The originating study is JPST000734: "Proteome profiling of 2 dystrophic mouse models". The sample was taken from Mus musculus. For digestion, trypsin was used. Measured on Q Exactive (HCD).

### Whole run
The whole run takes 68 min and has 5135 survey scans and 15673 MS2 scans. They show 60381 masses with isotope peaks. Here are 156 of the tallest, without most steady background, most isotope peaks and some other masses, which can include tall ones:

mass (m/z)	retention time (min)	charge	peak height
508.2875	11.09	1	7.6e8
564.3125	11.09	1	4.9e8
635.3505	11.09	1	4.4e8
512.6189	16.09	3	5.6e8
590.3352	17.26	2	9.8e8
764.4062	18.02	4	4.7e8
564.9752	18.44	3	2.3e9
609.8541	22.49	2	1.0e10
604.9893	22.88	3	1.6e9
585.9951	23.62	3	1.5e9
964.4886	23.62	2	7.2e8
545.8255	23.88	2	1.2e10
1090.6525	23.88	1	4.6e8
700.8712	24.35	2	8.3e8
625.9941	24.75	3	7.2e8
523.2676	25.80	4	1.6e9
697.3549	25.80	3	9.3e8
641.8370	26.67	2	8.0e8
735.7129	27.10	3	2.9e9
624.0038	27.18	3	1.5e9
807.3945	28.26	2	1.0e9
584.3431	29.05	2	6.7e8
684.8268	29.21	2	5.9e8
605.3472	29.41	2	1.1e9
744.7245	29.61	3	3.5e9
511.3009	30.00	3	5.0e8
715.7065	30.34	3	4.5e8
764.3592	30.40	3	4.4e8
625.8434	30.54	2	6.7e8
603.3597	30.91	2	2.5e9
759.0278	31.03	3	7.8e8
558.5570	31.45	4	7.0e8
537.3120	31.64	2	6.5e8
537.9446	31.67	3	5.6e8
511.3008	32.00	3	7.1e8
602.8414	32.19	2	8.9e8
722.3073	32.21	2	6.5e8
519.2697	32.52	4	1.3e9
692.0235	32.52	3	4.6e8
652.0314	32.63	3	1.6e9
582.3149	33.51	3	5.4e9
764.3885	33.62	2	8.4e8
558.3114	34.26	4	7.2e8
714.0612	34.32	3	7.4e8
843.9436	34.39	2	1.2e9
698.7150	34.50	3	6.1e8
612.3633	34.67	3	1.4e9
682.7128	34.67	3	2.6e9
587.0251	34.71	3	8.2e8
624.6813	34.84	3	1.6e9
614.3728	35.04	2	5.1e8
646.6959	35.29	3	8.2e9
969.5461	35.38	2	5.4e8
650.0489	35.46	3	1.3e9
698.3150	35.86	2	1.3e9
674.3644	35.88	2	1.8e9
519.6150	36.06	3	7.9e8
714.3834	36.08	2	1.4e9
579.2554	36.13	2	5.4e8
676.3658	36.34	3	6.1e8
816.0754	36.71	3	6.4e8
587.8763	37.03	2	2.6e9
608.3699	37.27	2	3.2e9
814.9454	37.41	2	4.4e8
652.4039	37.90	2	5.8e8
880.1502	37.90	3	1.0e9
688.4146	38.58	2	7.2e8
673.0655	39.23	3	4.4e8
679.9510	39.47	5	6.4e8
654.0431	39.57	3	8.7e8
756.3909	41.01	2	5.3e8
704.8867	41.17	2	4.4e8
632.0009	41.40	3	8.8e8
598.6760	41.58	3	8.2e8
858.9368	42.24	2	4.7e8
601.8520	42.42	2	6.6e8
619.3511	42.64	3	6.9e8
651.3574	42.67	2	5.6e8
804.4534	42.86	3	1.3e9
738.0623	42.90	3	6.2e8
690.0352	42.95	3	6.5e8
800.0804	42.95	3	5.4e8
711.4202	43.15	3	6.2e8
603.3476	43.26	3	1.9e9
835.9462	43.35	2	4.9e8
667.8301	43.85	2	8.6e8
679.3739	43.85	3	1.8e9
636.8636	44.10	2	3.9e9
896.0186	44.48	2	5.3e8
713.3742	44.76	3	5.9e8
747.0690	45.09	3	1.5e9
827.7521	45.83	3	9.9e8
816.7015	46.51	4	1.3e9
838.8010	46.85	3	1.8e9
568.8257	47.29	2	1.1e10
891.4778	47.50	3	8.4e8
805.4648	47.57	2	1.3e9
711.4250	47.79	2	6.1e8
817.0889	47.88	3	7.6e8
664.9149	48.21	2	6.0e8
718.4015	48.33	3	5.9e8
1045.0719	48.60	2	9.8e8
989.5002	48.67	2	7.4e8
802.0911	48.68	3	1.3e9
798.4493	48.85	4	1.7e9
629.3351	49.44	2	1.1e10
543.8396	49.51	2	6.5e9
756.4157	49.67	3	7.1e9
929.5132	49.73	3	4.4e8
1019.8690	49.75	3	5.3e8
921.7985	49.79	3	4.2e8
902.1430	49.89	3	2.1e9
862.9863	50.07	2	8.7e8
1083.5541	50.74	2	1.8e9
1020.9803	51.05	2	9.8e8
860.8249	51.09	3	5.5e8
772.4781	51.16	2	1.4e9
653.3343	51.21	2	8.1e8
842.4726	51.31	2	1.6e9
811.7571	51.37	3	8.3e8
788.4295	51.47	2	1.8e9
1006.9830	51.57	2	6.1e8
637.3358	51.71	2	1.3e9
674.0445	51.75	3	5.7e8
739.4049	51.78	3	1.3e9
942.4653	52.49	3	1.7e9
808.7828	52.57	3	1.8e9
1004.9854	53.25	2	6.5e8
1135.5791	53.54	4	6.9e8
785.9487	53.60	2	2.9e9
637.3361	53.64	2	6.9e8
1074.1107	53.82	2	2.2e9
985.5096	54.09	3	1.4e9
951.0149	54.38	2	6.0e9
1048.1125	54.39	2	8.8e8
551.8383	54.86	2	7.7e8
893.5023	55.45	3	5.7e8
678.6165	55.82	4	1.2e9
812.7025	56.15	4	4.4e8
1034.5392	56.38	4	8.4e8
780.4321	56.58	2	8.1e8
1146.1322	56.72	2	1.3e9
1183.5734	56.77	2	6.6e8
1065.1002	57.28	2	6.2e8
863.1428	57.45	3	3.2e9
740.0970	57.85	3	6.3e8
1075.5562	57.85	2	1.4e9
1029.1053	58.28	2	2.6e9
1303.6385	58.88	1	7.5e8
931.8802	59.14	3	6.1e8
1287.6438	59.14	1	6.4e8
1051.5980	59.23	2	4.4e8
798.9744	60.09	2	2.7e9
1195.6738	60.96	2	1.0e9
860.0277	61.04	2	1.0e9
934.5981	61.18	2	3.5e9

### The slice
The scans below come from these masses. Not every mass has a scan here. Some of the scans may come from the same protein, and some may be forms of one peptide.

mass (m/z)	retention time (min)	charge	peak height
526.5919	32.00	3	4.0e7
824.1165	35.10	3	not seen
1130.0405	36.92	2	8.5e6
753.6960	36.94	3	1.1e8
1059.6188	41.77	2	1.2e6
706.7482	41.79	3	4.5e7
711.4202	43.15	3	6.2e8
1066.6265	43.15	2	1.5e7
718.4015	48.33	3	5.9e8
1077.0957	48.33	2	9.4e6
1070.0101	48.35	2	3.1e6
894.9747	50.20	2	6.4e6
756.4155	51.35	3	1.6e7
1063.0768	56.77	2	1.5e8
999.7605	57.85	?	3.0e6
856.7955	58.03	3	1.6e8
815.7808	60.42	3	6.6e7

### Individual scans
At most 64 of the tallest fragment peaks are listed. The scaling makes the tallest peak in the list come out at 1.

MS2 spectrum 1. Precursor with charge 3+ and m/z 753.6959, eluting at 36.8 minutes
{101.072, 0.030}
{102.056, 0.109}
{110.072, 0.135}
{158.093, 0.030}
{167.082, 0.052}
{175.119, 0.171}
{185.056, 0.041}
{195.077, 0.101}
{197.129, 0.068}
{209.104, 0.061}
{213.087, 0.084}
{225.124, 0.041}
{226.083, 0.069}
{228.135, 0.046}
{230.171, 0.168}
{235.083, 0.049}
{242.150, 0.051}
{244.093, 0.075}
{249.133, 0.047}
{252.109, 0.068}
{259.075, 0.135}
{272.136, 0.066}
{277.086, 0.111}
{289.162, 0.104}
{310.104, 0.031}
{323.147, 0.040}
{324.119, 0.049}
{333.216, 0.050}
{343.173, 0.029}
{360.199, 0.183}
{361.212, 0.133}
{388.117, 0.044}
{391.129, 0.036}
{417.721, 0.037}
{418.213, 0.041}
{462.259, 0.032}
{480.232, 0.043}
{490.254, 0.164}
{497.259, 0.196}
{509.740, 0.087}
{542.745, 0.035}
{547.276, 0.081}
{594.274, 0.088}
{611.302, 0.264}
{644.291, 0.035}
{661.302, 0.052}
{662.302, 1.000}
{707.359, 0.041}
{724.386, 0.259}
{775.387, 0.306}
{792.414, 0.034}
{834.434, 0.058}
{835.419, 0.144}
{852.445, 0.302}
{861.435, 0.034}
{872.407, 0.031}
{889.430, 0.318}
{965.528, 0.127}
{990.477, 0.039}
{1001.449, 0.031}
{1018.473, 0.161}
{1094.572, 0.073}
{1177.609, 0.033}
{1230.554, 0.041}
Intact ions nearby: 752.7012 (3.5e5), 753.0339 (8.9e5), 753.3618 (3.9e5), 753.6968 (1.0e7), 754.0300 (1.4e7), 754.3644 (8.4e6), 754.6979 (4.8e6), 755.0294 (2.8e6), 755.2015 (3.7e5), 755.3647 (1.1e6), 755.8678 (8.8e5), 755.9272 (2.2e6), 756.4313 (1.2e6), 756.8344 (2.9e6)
Fragment assignments:
Q immonium: 101.072
E immonium: 102.056
H immonium: 110.072
y1-17: 158.093
y1: 175.119
internal HA: 209.104
internal NE-18: 226.083
internal LN: 228.135
tag ion: 230.171
internal IQ: 242.150
internal NE: 244.093
y4^2: 249.133
internal NH: 252.109
internal EM[Oxidation]-18: 259.075
y2-17: 272.136
internal EM[Oxidation]: 277.086
y2: 289.162
internal NHA: 323.147
a1: 333.216
y3-17: 343.173
y3: 360.199
b1: 361.212
internal NEM[Oxidation]: 391.129
y7-17^2: 418.213
a2: 462.259
y4-17: 480.232
b2: 490.254
y4: 497.259
b3: 547.276
y5-17: 594.274
y5: 611.302
b4-18: 644.291
b4: 662.302
y6-17: 707.359
y6: 724.386
b5: 775.387
y7-17: 835.419
y7: 852.445
a6: 861.435
b6-17: 872.407
b6: 889.430
y8: 965.528
a7: 990.477
b7-17: 1001.449
b7: 1018.473
y9: 1094.572
y10-64: 1177.609
b9-64: 1230.554
Ranking:
1. [TMT6plex]-MEGDLNEM[Oxidation]EIQLNHANR: very high

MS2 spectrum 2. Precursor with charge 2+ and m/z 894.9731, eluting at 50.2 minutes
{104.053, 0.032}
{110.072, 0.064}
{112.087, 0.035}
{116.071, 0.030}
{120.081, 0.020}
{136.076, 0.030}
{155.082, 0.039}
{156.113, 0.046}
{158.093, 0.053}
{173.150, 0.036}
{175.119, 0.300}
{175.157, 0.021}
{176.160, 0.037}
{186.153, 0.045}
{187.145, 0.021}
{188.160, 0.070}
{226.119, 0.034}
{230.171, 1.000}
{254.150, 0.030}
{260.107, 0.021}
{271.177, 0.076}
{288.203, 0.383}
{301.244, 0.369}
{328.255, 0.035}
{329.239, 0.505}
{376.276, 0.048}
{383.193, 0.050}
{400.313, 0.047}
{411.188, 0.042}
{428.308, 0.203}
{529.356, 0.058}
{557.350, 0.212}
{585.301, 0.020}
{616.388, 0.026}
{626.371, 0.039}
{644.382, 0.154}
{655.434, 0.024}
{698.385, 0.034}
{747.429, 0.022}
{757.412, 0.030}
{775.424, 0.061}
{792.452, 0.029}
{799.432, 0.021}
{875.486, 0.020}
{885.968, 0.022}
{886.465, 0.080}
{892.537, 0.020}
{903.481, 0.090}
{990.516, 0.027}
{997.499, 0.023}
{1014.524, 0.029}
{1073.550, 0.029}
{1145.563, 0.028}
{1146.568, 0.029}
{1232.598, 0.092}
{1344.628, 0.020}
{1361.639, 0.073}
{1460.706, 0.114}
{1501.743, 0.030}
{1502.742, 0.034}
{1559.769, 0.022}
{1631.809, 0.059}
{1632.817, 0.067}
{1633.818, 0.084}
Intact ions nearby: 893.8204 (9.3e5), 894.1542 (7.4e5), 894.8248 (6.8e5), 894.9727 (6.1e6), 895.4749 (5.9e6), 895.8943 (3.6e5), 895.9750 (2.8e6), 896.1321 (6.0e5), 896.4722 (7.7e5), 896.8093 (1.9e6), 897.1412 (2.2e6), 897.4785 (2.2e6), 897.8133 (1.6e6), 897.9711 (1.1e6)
Fragment assignments:
M immonium: 104.053
R-17 immonium: 112.087
y1-17: 158.093
y1: 175.119
tag ion: 230.171
internal MQ: 260.107
y2-17: 271.177
y2: 288.203
a1: 301.244
b1: 329.239
internal TLD[Dehydrated]A: 383.193
a2: 400.313
internal LD[Dehydrated]AE: 411.188
b2: 428.308
a3: 529.356
b3: 557.350
y5: 585.301
a4: 616.388
b4-18: 626.371
b4: 644.382
y6: 698.385
a5: 747.429
b5-18: 757.412
b5: 775.424
y7: 799.432
a6: 875.486
parent-18^2: 885.968
y8: 886.465
b6: 903.481
b7: 990.516
y9-17: 997.499
y9: 1014.524
b8-18: 1073.550
y10: 1145.563
y10 13C: 1146.568
y11: 1232.598
y12: 1361.639
y13: 1460.706
b12: 1501.743
b12 13C: 1502.742
Ranking:
1. [TMT6plex]-VVESMQSTLD[Dehydrated]AEIR: moderate
2. [TMT6plex]-VVESMQSTLDAE[Dehydrated]IR: very low
The site of the modification is ambiguous.

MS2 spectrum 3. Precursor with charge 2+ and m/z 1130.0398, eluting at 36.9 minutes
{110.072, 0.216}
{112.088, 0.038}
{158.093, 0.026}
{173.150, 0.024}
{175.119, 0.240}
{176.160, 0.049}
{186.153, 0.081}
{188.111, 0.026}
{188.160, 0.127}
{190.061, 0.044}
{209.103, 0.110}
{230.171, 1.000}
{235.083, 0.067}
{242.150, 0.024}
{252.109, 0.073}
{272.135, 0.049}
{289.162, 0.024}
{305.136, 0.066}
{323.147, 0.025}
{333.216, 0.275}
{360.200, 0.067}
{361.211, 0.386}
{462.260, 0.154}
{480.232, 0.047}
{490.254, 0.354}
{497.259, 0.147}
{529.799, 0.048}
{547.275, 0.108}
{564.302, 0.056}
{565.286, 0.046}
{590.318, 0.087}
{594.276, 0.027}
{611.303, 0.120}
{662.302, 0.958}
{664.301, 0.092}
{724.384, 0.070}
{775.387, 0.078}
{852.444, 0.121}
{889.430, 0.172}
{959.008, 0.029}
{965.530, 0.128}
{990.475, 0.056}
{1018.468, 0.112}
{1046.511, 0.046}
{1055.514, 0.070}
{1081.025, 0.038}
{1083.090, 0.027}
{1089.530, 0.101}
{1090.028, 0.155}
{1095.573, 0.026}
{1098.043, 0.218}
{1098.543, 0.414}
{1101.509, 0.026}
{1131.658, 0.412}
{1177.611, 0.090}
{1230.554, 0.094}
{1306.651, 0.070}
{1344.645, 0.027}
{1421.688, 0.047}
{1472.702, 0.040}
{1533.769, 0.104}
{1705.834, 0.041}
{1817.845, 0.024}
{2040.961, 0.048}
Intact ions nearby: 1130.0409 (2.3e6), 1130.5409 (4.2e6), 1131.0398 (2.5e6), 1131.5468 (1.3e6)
Same neutral mass as scan 1, at another charge and at about the same time. Recurring here: scan 1's y1, y2, y3, y4, y5, y6, y7 and y8.
Fragment assignments:
H immonium: 110.072
R-17 immonium: 112.088
y1-17: 158.093
y1: 175.119
internal HA: 209.103
tag ion: 230.171
internal IQ: 242.150
internal NH: 252.109
y2-17: 272.135
y2: 289.162
internal NHA: 323.147
a1: 333.216
y3: 360.200
b1: 361.211
a2: 462.260
y4-17: 480.232
b2: 490.254
y4: 497.259
b3: 547.275
y5-17: 594.276
y5: 611.303
b4: 662.302
y6: 724.384
b5: 775.387
y7: 852.444
b6: 889.430
y8: 965.530
a7: 990.475
b7: 1018.468
parent-64^2: 1098.043
parent-64^2 13C: 1098.543
b8-64: 1101.509
y10-64: 1177.611
b9-64: 1230.554
y11-64: 1306.651
y15-64: 1705.834
Ranking:
1. [TMT6plex]-MEGDLNEM[Oxidation]EIQLNHANR: very high

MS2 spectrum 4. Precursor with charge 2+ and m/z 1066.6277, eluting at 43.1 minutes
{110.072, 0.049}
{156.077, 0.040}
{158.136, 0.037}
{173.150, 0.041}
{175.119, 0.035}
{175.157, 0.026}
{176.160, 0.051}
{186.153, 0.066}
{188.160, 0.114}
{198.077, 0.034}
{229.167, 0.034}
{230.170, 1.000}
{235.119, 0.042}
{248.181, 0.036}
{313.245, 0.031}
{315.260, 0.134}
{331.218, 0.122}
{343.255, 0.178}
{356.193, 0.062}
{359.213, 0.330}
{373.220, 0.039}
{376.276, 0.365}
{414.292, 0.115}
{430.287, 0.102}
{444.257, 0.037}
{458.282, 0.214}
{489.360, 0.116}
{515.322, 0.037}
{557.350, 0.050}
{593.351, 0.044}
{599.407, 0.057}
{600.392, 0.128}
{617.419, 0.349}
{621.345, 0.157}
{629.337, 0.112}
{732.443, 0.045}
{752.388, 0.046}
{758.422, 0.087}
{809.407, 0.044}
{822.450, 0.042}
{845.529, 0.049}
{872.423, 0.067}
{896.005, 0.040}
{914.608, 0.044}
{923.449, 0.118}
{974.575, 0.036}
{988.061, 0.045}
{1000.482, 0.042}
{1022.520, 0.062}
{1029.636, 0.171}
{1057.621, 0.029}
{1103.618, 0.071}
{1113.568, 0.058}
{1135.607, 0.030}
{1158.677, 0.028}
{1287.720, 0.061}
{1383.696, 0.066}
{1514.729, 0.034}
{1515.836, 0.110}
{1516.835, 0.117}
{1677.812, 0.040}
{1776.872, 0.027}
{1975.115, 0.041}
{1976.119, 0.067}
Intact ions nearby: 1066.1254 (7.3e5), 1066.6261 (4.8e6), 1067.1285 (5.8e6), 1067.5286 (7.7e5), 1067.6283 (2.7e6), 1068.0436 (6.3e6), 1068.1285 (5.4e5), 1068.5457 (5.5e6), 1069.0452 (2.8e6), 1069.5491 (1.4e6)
Fragment assignments:
tag ion: 230.170
a1: 315.260
b1: 343.255
y1: 376.276
b2: 414.292
y2: 489.360
b3: 557.350
y3-18: 599.407
y3-17: 600.392
y3: 617.419
y4: 732.443
b9^2: 758.422
b10^2: 822.450
y5: 845.529
b4: 914.608
y6: 974.575
b5: 1029.636
parent-18^2: 1057.621
y7: 1103.618
b6: 1158.677
b7: 1287.720
b9: 1515.836
b9 13C: 1516.835
Ranking:
1. [TMT6plex]-IAE[Methyl]K[TMT6plex]DEEIDQLK[TMT6plex]: high

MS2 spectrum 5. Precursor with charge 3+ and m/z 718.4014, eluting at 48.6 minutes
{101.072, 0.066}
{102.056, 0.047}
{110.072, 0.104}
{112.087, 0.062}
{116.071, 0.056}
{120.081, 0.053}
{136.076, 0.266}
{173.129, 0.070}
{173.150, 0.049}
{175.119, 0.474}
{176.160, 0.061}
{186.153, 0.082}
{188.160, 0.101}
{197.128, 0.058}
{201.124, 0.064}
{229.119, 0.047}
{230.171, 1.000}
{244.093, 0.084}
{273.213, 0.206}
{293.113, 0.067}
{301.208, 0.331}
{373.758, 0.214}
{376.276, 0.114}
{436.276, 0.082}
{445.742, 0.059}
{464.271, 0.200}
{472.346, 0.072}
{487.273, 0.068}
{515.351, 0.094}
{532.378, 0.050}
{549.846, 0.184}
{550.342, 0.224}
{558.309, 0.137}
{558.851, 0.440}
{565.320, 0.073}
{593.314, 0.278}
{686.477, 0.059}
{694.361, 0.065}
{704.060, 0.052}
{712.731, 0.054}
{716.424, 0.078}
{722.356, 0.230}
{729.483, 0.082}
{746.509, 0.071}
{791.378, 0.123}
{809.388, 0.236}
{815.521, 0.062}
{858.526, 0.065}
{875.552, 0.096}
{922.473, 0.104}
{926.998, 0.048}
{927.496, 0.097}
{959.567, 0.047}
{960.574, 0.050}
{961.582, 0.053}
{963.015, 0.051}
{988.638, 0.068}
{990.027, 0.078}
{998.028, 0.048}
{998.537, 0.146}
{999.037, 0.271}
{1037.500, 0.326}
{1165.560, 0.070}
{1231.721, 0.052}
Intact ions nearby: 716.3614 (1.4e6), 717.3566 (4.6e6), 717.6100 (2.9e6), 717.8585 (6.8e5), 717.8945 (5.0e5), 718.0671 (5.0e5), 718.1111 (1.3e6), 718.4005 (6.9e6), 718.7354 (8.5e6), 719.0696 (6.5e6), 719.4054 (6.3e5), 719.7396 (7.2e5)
Fragment assignments:
Q immonium: 101.072
E immonium: 102.056
R-17 immonium: 112.087
Y immonium: 136.076
internal SL-28: 173.129
y1: 175.119
internal SL: 201.124
internal LD: 229.119
tag ion: 230.171
internal DQ: 244.093
a1: 273.213
internal YE: 293.113
b1: 301.208
y4^2: 373.758
a2: 436.276
b2: 464.271
y2-17: 515.351
y2: 532.378
y7-18^2: 549.846
y7-17^2: 550.342
y7^2: 558.851
a3: 565.320
b3: 593.314
a4: 694.361
parent-17^3: 712.731
y10^2: 716.424
b4: 722.356
y4-17: 729.483
y4: 746.509
b5-18: 791.378
b5: 809.388
y5-17: 858.526
y5: 875.552
b6: 922.473
y13^2: 926.998
y13^2 13C: 927.496
y6: 988.638
b7: 1037.500
b8: 1165.560
y8: 1231.721
Ranking:
1. [TMT6plex]-AYEESLDQLETLK[TMT6plex]R: very high

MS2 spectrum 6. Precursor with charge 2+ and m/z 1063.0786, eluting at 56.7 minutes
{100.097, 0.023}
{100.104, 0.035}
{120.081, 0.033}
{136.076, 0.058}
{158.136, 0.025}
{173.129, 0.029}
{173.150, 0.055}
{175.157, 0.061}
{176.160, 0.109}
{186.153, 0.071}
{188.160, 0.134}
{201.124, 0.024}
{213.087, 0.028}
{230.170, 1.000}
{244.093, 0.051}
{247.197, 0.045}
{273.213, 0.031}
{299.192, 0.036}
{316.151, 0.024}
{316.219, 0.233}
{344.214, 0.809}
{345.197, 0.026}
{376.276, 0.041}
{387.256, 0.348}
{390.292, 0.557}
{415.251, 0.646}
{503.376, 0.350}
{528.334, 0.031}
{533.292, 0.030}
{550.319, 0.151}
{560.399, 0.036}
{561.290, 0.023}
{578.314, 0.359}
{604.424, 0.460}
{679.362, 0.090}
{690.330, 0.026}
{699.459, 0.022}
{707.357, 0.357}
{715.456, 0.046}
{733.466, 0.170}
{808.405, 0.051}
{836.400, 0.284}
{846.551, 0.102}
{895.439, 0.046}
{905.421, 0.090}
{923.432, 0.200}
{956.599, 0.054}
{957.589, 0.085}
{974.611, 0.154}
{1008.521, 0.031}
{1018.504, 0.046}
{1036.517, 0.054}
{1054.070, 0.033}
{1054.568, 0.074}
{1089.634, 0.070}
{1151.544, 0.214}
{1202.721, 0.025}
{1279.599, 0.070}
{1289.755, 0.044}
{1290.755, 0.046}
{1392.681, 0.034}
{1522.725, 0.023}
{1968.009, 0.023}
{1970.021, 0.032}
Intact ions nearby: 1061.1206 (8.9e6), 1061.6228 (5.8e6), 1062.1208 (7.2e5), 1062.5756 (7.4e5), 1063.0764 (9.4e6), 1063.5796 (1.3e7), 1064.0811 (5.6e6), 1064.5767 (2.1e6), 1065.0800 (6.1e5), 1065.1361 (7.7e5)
Fragment assignments: nothing assigned
Ranking: unidentified

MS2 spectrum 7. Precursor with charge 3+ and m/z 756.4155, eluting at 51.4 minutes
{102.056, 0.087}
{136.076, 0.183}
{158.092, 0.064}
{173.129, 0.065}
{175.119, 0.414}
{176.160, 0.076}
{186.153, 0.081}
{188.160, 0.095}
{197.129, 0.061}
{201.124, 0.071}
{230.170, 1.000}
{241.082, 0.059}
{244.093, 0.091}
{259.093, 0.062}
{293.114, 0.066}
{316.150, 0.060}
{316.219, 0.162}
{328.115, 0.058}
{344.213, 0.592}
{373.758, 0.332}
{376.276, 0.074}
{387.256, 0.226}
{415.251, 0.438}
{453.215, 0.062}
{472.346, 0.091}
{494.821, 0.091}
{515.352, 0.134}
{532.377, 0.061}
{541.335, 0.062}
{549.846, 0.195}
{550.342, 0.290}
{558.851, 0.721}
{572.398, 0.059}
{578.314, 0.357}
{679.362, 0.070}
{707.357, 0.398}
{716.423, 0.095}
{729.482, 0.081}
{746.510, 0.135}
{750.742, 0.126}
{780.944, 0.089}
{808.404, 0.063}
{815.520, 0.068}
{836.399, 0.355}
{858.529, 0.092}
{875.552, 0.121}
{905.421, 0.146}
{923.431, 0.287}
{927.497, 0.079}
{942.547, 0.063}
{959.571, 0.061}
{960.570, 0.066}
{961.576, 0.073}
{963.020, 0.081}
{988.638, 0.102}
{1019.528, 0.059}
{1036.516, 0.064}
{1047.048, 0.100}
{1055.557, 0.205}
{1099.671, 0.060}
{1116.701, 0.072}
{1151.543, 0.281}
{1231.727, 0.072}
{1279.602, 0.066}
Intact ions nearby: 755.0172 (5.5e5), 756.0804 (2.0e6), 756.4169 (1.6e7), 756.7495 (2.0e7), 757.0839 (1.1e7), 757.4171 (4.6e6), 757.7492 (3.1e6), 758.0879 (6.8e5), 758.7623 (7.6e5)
Compared with scan 5, this peptide measures about 114.04 Da heavier. Recurring here: that scan's y2, y4, y4^2, y5, y6, y7^2, y8 and y10^2. Shifted by that mass: scan 5's b1 to 415.251 (b2 here), b2 to 578.314 (b3 here), b3 to 707.357 (b4 here), b4 to 836.399 (b5 here), b5 to 923.431 (b6 here).
Fragment assignments:
E immonium: 102.056
Y immonium: 136.076
y1-17: 158.092
internal SL-28: 173.129
y1: 175.119
internal SL: 201.124
tag ion: 230.170
internal EE-18: 241.082
internal DQ: 244.093
internal EE: 259.093
internal YE: 293.114
internal SLD: 316.150
a1: 316.219
b1: 344.213
y4^2: 373.758
a2: 387.256
b2: 415.251
y6^2: 494.821
y2-17: 515.352
y2: 532.377
y7-18^2: 549.846
y7-17^2: 550.342
y7^2: 558.851
internal TLK[TMT6plex]: 572.398
b3: 578.314
a4: 679.362
b4: 707.357
y10^2: 716.423
y4-17: 729.482
y4: 746.510
parent-17^3: 750.742
y11^2: 780.944
a5: 808.404
b5: 836.399
y5-17: 858.529
y5: 875.552
b6-18: 905.421
b6: 923.431
y6: 988.638
b7: 1036.516
y7-17: 1099.671
y7: 1116.701
b8: 1151.543
y8: 1231.727
b9: 1279.602
Ranking:
1. [TMT6plex]-NAYEESLDQLETLK[TMT6plex]R: very high

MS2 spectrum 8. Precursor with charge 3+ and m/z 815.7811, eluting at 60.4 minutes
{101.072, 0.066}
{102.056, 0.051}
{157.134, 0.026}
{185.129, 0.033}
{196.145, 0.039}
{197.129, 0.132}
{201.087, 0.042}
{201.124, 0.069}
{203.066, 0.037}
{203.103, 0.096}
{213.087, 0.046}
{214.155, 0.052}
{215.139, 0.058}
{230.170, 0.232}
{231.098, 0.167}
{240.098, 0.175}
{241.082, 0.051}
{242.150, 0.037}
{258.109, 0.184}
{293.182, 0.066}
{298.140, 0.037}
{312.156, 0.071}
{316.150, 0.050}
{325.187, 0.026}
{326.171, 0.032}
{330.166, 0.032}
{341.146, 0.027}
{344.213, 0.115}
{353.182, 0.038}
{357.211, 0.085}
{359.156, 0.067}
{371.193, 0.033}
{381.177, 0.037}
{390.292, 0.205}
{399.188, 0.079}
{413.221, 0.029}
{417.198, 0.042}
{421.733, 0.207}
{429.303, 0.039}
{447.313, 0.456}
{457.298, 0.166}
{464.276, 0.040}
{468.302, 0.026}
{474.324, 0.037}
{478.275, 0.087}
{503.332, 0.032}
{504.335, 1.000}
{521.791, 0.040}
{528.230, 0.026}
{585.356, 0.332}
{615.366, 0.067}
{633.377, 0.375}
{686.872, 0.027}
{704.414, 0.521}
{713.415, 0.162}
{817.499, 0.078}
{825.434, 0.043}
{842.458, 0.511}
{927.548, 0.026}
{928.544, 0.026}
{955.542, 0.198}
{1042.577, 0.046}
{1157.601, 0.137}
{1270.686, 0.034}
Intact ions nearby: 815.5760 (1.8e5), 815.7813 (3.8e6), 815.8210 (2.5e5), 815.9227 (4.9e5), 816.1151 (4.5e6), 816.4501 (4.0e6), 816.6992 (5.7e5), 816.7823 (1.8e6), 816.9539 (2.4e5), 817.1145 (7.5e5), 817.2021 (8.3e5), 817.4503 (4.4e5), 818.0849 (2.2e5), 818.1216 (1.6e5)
Fragment assignments: nothing assigned
Ranking: none found

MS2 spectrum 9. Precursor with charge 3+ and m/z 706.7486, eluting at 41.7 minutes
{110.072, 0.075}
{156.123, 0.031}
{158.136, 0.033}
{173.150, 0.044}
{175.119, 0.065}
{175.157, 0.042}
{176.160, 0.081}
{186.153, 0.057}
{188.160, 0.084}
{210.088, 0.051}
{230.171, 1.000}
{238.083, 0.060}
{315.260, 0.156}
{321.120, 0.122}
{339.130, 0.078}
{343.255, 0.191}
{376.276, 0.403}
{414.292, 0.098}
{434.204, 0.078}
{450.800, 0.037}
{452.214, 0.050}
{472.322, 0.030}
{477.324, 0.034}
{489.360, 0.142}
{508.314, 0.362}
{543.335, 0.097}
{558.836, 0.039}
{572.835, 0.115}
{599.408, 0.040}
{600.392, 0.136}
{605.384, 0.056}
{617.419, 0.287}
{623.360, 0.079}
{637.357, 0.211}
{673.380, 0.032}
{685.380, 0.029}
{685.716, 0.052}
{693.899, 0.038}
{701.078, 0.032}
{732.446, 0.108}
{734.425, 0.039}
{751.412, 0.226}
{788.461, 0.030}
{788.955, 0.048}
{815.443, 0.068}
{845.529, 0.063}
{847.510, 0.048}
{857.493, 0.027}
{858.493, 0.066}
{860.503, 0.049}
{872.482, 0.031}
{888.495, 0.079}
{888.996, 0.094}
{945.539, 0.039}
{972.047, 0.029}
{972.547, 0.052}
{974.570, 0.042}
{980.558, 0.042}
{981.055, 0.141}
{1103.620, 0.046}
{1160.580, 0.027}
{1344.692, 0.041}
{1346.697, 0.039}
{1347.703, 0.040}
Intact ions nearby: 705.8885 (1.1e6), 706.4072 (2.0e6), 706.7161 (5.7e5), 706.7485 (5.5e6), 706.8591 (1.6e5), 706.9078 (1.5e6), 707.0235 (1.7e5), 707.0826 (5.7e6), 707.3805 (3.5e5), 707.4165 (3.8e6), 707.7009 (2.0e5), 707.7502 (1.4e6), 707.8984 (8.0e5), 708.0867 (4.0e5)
Compared with scan 4, this peptide measures about 14.02 Da lighter. The peaks in common include that scan's b2, y1, y2, y3, y4, y5, y6 and y7. Shifted by that mass, divided by the ion's charge: that scan's b3 to 543.335, b9^2 to 751.412, b10^2 to 815.443.
Fragment assignments:
tag ion: 230.171
a1: 315.260
b1: 343.255
y1: 376.276
b2: 414.292
b4^2: 450.800
y2: 489.360
b5^2: 508.314
b3: 543.335
b6^2: 572.835
y3-18: 599.408
y3-17: 600.392
y3: 617.419
b7^2: 637.357
b8-17^2: 685.380
b8^2: 693.899
parent-17^3: 701.078
y4: 732.446
b9^2: 751.412
y9^2: 788.461
y9^2 13C: 788.955
b10^2: 815.443
y5: 845.529
y11^2: 888.495
y11^2 13C: 888.996
y6: 974.570
y7: 1103.620
Ranking:
1. [TMT6plex]-IAEK[TMT6plex]DEEIDQLK[TMT6plex]: very high

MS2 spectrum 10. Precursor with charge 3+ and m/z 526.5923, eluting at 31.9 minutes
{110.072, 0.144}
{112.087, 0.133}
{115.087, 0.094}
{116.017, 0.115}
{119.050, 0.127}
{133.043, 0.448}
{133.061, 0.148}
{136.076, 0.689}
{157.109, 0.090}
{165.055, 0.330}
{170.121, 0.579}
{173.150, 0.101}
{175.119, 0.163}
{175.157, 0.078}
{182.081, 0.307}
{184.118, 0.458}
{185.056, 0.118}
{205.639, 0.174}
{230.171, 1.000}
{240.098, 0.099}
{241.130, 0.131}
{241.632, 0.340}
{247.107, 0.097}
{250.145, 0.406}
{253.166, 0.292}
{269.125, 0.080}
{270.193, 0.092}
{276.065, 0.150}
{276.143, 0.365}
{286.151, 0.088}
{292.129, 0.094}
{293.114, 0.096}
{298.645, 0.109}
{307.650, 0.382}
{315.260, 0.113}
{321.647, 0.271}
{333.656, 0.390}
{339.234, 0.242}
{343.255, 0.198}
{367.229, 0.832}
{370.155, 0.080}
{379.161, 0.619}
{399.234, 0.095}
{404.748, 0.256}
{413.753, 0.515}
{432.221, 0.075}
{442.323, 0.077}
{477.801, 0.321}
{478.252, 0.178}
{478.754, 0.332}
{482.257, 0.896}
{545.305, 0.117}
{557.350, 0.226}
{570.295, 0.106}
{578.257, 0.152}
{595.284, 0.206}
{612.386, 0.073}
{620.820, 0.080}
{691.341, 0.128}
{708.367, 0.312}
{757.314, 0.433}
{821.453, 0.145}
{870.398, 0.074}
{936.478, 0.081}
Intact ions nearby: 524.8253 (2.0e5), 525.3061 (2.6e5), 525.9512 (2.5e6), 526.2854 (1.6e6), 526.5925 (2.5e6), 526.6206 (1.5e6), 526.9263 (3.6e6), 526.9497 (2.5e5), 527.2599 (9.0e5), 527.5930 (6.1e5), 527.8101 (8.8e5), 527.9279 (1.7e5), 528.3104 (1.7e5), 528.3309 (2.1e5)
Fragment assignments:
H immonium: 110.072
R-17 immonium: 112.087
C(cam) immonium: 133.043
Y immonium: 136.076
y1: 182.081
b1^2: 184.118
tag ion: 230.171
b2^2: 241.632
internal LR: 270.193
internal DC[Carbamidomethyl]: 276.065
internal RE: 286.151
y2-18: 292.129
y2-17: 293.114
b3^2: 321.647
a1: 339.234
b1: 367.229
b4-18^2: 370.155
b4^2: 379.161
internal LRE: 399.234
b2: 482.257
b7^2: 570.295
y4-17: 578.257
y4: 595.284
y5-17: 691.341
y5: 708.367
b4: 757.314
y6: 821.453
b5: 870.398
y7: 936.478
Ranking:
1. [TMT6plex]-HDC[Carbamidomethyl]DLLREQY: very high

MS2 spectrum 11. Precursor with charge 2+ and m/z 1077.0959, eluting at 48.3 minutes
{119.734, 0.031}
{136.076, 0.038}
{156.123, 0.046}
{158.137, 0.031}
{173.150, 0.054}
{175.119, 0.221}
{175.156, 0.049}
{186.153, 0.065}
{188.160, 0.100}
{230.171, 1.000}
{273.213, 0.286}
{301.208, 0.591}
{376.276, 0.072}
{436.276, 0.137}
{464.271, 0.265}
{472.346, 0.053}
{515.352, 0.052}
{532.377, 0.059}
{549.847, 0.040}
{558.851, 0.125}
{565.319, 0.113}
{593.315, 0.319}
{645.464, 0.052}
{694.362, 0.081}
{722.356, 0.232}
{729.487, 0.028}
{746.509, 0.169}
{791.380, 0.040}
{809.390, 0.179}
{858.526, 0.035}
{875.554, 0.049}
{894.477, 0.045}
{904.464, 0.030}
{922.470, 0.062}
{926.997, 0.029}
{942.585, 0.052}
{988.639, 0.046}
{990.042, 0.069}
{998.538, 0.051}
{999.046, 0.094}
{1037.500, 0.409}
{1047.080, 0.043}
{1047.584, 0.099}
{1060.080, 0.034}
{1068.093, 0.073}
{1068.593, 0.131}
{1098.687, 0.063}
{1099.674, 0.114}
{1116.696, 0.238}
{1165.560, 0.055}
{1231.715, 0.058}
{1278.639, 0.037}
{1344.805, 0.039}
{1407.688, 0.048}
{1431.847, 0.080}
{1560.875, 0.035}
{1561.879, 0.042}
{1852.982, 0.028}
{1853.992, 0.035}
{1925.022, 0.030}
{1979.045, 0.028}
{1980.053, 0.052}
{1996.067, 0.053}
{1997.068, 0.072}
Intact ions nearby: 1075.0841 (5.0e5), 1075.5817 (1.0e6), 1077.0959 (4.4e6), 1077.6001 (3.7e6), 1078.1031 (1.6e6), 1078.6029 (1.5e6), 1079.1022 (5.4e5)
The same neutral mass as scan 5, in a different charge state and at about the same time. The peaks in common include scan 5's y1, y2, y4, y5, y6, y7^2, y8 and y13^2.
Fragment assignments:
Y immonium: 136.076
y1: 175.119
tag ion: 230.171
a1: 273.213
b1: 301.208
a2: 436.276
b2: 464.271
y2-17: 515.352
y2: 532.377
y7-18^2: 549.847
y7^2: 558.851
a3: 565.319
b3: 593.315
y3: 645.464
a4: 694.362
b4: 722.356
y4-17: 729.487
y4: 746.509
b5-18: 791.380
b5: 809.390
y5-17: 858.526
y5: 875.554
a6: 894.477
b6-18: 904.464
b6: 922.470
y13^2: 926.997
y6: 988.639
b13^2: 990.042
b7: 1037.500
parent-18^2: 1068.093
parent-17^2: 1068.593
y7-18: 1098.687
y7-17: 1099.674
y7: 1116.696
b8: 1165.560
y8: 1231.715
b9: 1278.639
y9: 1344.805
b10: 1407.688
y10: 1431.847
y11: 1560.875
y11 13C: 1561.879
y13: 1852.982
y13 13C: 1853.992
Ranking:
1. [TMT6plex]-AYEESLDQLETLK[TMT6plex]R: very high

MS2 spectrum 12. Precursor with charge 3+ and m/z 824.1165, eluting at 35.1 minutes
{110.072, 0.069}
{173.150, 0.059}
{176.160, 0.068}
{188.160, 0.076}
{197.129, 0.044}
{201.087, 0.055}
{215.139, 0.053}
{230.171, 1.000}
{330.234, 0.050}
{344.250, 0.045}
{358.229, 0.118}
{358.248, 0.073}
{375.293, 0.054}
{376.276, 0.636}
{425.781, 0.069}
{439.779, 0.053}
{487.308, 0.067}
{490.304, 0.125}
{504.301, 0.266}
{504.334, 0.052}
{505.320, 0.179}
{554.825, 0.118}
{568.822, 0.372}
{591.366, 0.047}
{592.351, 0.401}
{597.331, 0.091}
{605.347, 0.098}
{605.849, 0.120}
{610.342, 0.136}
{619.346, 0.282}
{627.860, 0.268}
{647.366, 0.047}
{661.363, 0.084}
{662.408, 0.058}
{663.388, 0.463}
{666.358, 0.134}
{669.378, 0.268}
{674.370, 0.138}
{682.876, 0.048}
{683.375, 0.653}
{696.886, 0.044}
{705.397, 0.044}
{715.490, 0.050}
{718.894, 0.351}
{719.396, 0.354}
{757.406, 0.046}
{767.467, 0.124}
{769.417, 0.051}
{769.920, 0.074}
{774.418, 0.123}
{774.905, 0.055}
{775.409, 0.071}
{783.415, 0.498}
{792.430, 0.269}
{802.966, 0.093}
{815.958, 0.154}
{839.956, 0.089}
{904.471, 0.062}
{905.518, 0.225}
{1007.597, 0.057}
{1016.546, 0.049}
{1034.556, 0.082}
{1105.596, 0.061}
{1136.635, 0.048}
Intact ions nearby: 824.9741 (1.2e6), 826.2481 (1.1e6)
Fragment assignments:
internal AE: 201.087
tag ion: 230.171
a1: 330.234
b1: 358.229
b2^2: 358.248
y1: 376.276
b3^2: 439.779
y2-18: 487.308
b4^2: 504.301
y2: 505.320
b5^2: 568.822
y3: 592.351
b6-18^2: 610.342
b6^2: 619.346
y4: 663.388
b7-18^2: 674.370
b7^2: 683.375
b2: 715.490
b8^2: 718.894
b8^2 13C: 719.396
y5-18: 774.418
b9-17^2: 774.905
y5-17: 775.409
b9^2: 783.415
y5: 792.430
b10^2: 839.956
b11^2: 904.471
y6: 905.518
b4: 1007.597
y7-18: 1016.546
y7: 1034.556
y8: 1105.596
b5: 1136.635
Ranking:
1. [TMT6plex]-QK[TMT6plex]YEETQAELEASQ[Deamidated]K[TMT6plex]: very high

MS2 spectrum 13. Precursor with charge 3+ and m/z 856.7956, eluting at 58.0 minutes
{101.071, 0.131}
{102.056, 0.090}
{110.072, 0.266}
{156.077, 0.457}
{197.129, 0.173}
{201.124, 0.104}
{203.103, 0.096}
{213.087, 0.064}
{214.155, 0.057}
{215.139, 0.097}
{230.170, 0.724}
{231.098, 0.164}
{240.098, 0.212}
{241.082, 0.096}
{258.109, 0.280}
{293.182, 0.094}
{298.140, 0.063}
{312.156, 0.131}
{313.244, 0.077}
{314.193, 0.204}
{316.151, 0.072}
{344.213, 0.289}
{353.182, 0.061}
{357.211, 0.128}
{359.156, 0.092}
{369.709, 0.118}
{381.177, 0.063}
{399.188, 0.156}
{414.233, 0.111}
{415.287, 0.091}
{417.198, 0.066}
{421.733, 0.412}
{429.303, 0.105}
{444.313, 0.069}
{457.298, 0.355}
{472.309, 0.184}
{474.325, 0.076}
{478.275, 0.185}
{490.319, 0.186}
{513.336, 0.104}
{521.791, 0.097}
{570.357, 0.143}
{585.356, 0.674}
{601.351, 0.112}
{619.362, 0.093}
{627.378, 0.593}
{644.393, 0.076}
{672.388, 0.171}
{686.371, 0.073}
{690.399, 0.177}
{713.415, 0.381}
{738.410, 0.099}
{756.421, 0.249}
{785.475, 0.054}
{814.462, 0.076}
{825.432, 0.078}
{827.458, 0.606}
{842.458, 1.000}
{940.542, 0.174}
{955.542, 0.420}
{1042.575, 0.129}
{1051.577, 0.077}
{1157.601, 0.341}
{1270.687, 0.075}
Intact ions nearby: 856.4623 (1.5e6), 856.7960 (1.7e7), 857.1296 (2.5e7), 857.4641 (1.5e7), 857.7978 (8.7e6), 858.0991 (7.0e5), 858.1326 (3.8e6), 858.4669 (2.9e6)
Fragment assignments:
Q immonium: 101.071
E immonium: 102.056
H immonium: 110.072
y1: 156.077
internal LT-18: 197.129
internal IS: 201.124
internal TE-28: 203.103
internal TE-18: 213.087
internal LT: 215.139
tag ion: 230.170
internal TE: 231.098
internal QE-18: 240.098
internal QE: 258.109
internal ISD-18: 298.140
y4^2: 314.193
internal ISD: 316.151
b1: 344.213
internal TEQ: 359.156
y5-18^2: 369.709
y6^2: 414.233
internal GK[TMT6plex]: 415.287
internal SDLT: 417.198
a2: 429.303
b2: 457.298
internal GGK[TMT6plex]: 472.309
y2: 513.336
y3: 570.357
b3: 585.356
internal EGGK[TMT6plex]: 601.351
y4: 627.378
b4: 713.415
y5-18: 738.410
y5: 756.421
a5: 814.462
b5-17: 825.432
y6: 827.458
b5: 842.458
y7: 940.542
b6: 955.542
b7: 1042.575
y8-17: 1051.577
b8: 1157.601
b9: 1270.687
Ranking:
1. [TMT6plex]-NLQQEISDLTEQIAEGGK[TMT6plex]H: very high

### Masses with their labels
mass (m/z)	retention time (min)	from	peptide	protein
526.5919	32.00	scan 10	[TMT6plex]-HDC[Carbamidomethyl]DLLREQY	Myh4 (or a close relative)
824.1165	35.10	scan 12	[TMT6plex]-QK[TMT6plex]YEETQAELEASQ[Deamidated]K[TMT6plex]	Myh4
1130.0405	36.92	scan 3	[TMT6plex]-MEGDLNEM[Oxidation]EIQLNHANR	Myh4 (or a close relative)
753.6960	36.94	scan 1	[TMT6plex]-MEGDLNEM[Oxidation]EIQLNHANR	Myh4 (or a close relative)
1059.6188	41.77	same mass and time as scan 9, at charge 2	[TMT6plex]-IAEK[TMT6plex]DEEIDQLK[TMT6plex]	Myh4 (or a close relative)
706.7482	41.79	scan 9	[TMT6plex]-IAEK[TMT6plex]DEEIDQLK[TMT6plex]	Myh4 (or a close relative)
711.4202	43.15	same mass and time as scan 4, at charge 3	[TMT6plex]-IAE[Methyl]K[TMT6plex]DEEIDQLK[TMT6plex]	Myh4 (or a close relative)
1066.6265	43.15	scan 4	[TMT6plex]-IAE[Methyl]K[TMT6plex]DEEIDQLK[TMT6plex]	Myh4 (or a close relative)
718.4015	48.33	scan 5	[TMT6plex]-AYEESLDQLETLK[TMT6plex]R	Myh4 (or a close relative)
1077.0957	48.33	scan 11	[TMT6plex]-AYEESLDQLETLK[TMT6plex]R	Myh4 (or a close relative)
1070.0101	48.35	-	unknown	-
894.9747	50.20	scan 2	[TMT6plex]-VVESMQSTLD[Dehydrated]AEIR (site uncertain)	Myh4 (or a close relative)
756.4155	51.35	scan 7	[TMT6plex]-NAYEESLDQLETLK[TMT6plex]R	Myh4 (or a close relative)
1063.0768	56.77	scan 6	unknown	-
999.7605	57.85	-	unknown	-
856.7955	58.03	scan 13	[TMT6plex]-NLQQEISDLTEQIAEGGK[TMT6plex]H	Myh4 (or a close relative)
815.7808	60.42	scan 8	unknown	-

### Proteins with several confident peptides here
- Scans 1, 2, 3, 4, 5, 7, 9, 10, 11, 12 and 13: 8 peptides of Myosin-4 (Myh4, Q5SX39). These scans cover residues 1342-1351, 1462-1476, 1490-1504, 1508-1526, 1580-1591, 1597-1610 and 1622-1638 of its 1939 residues. 7 of the peptides could also come from a close relative.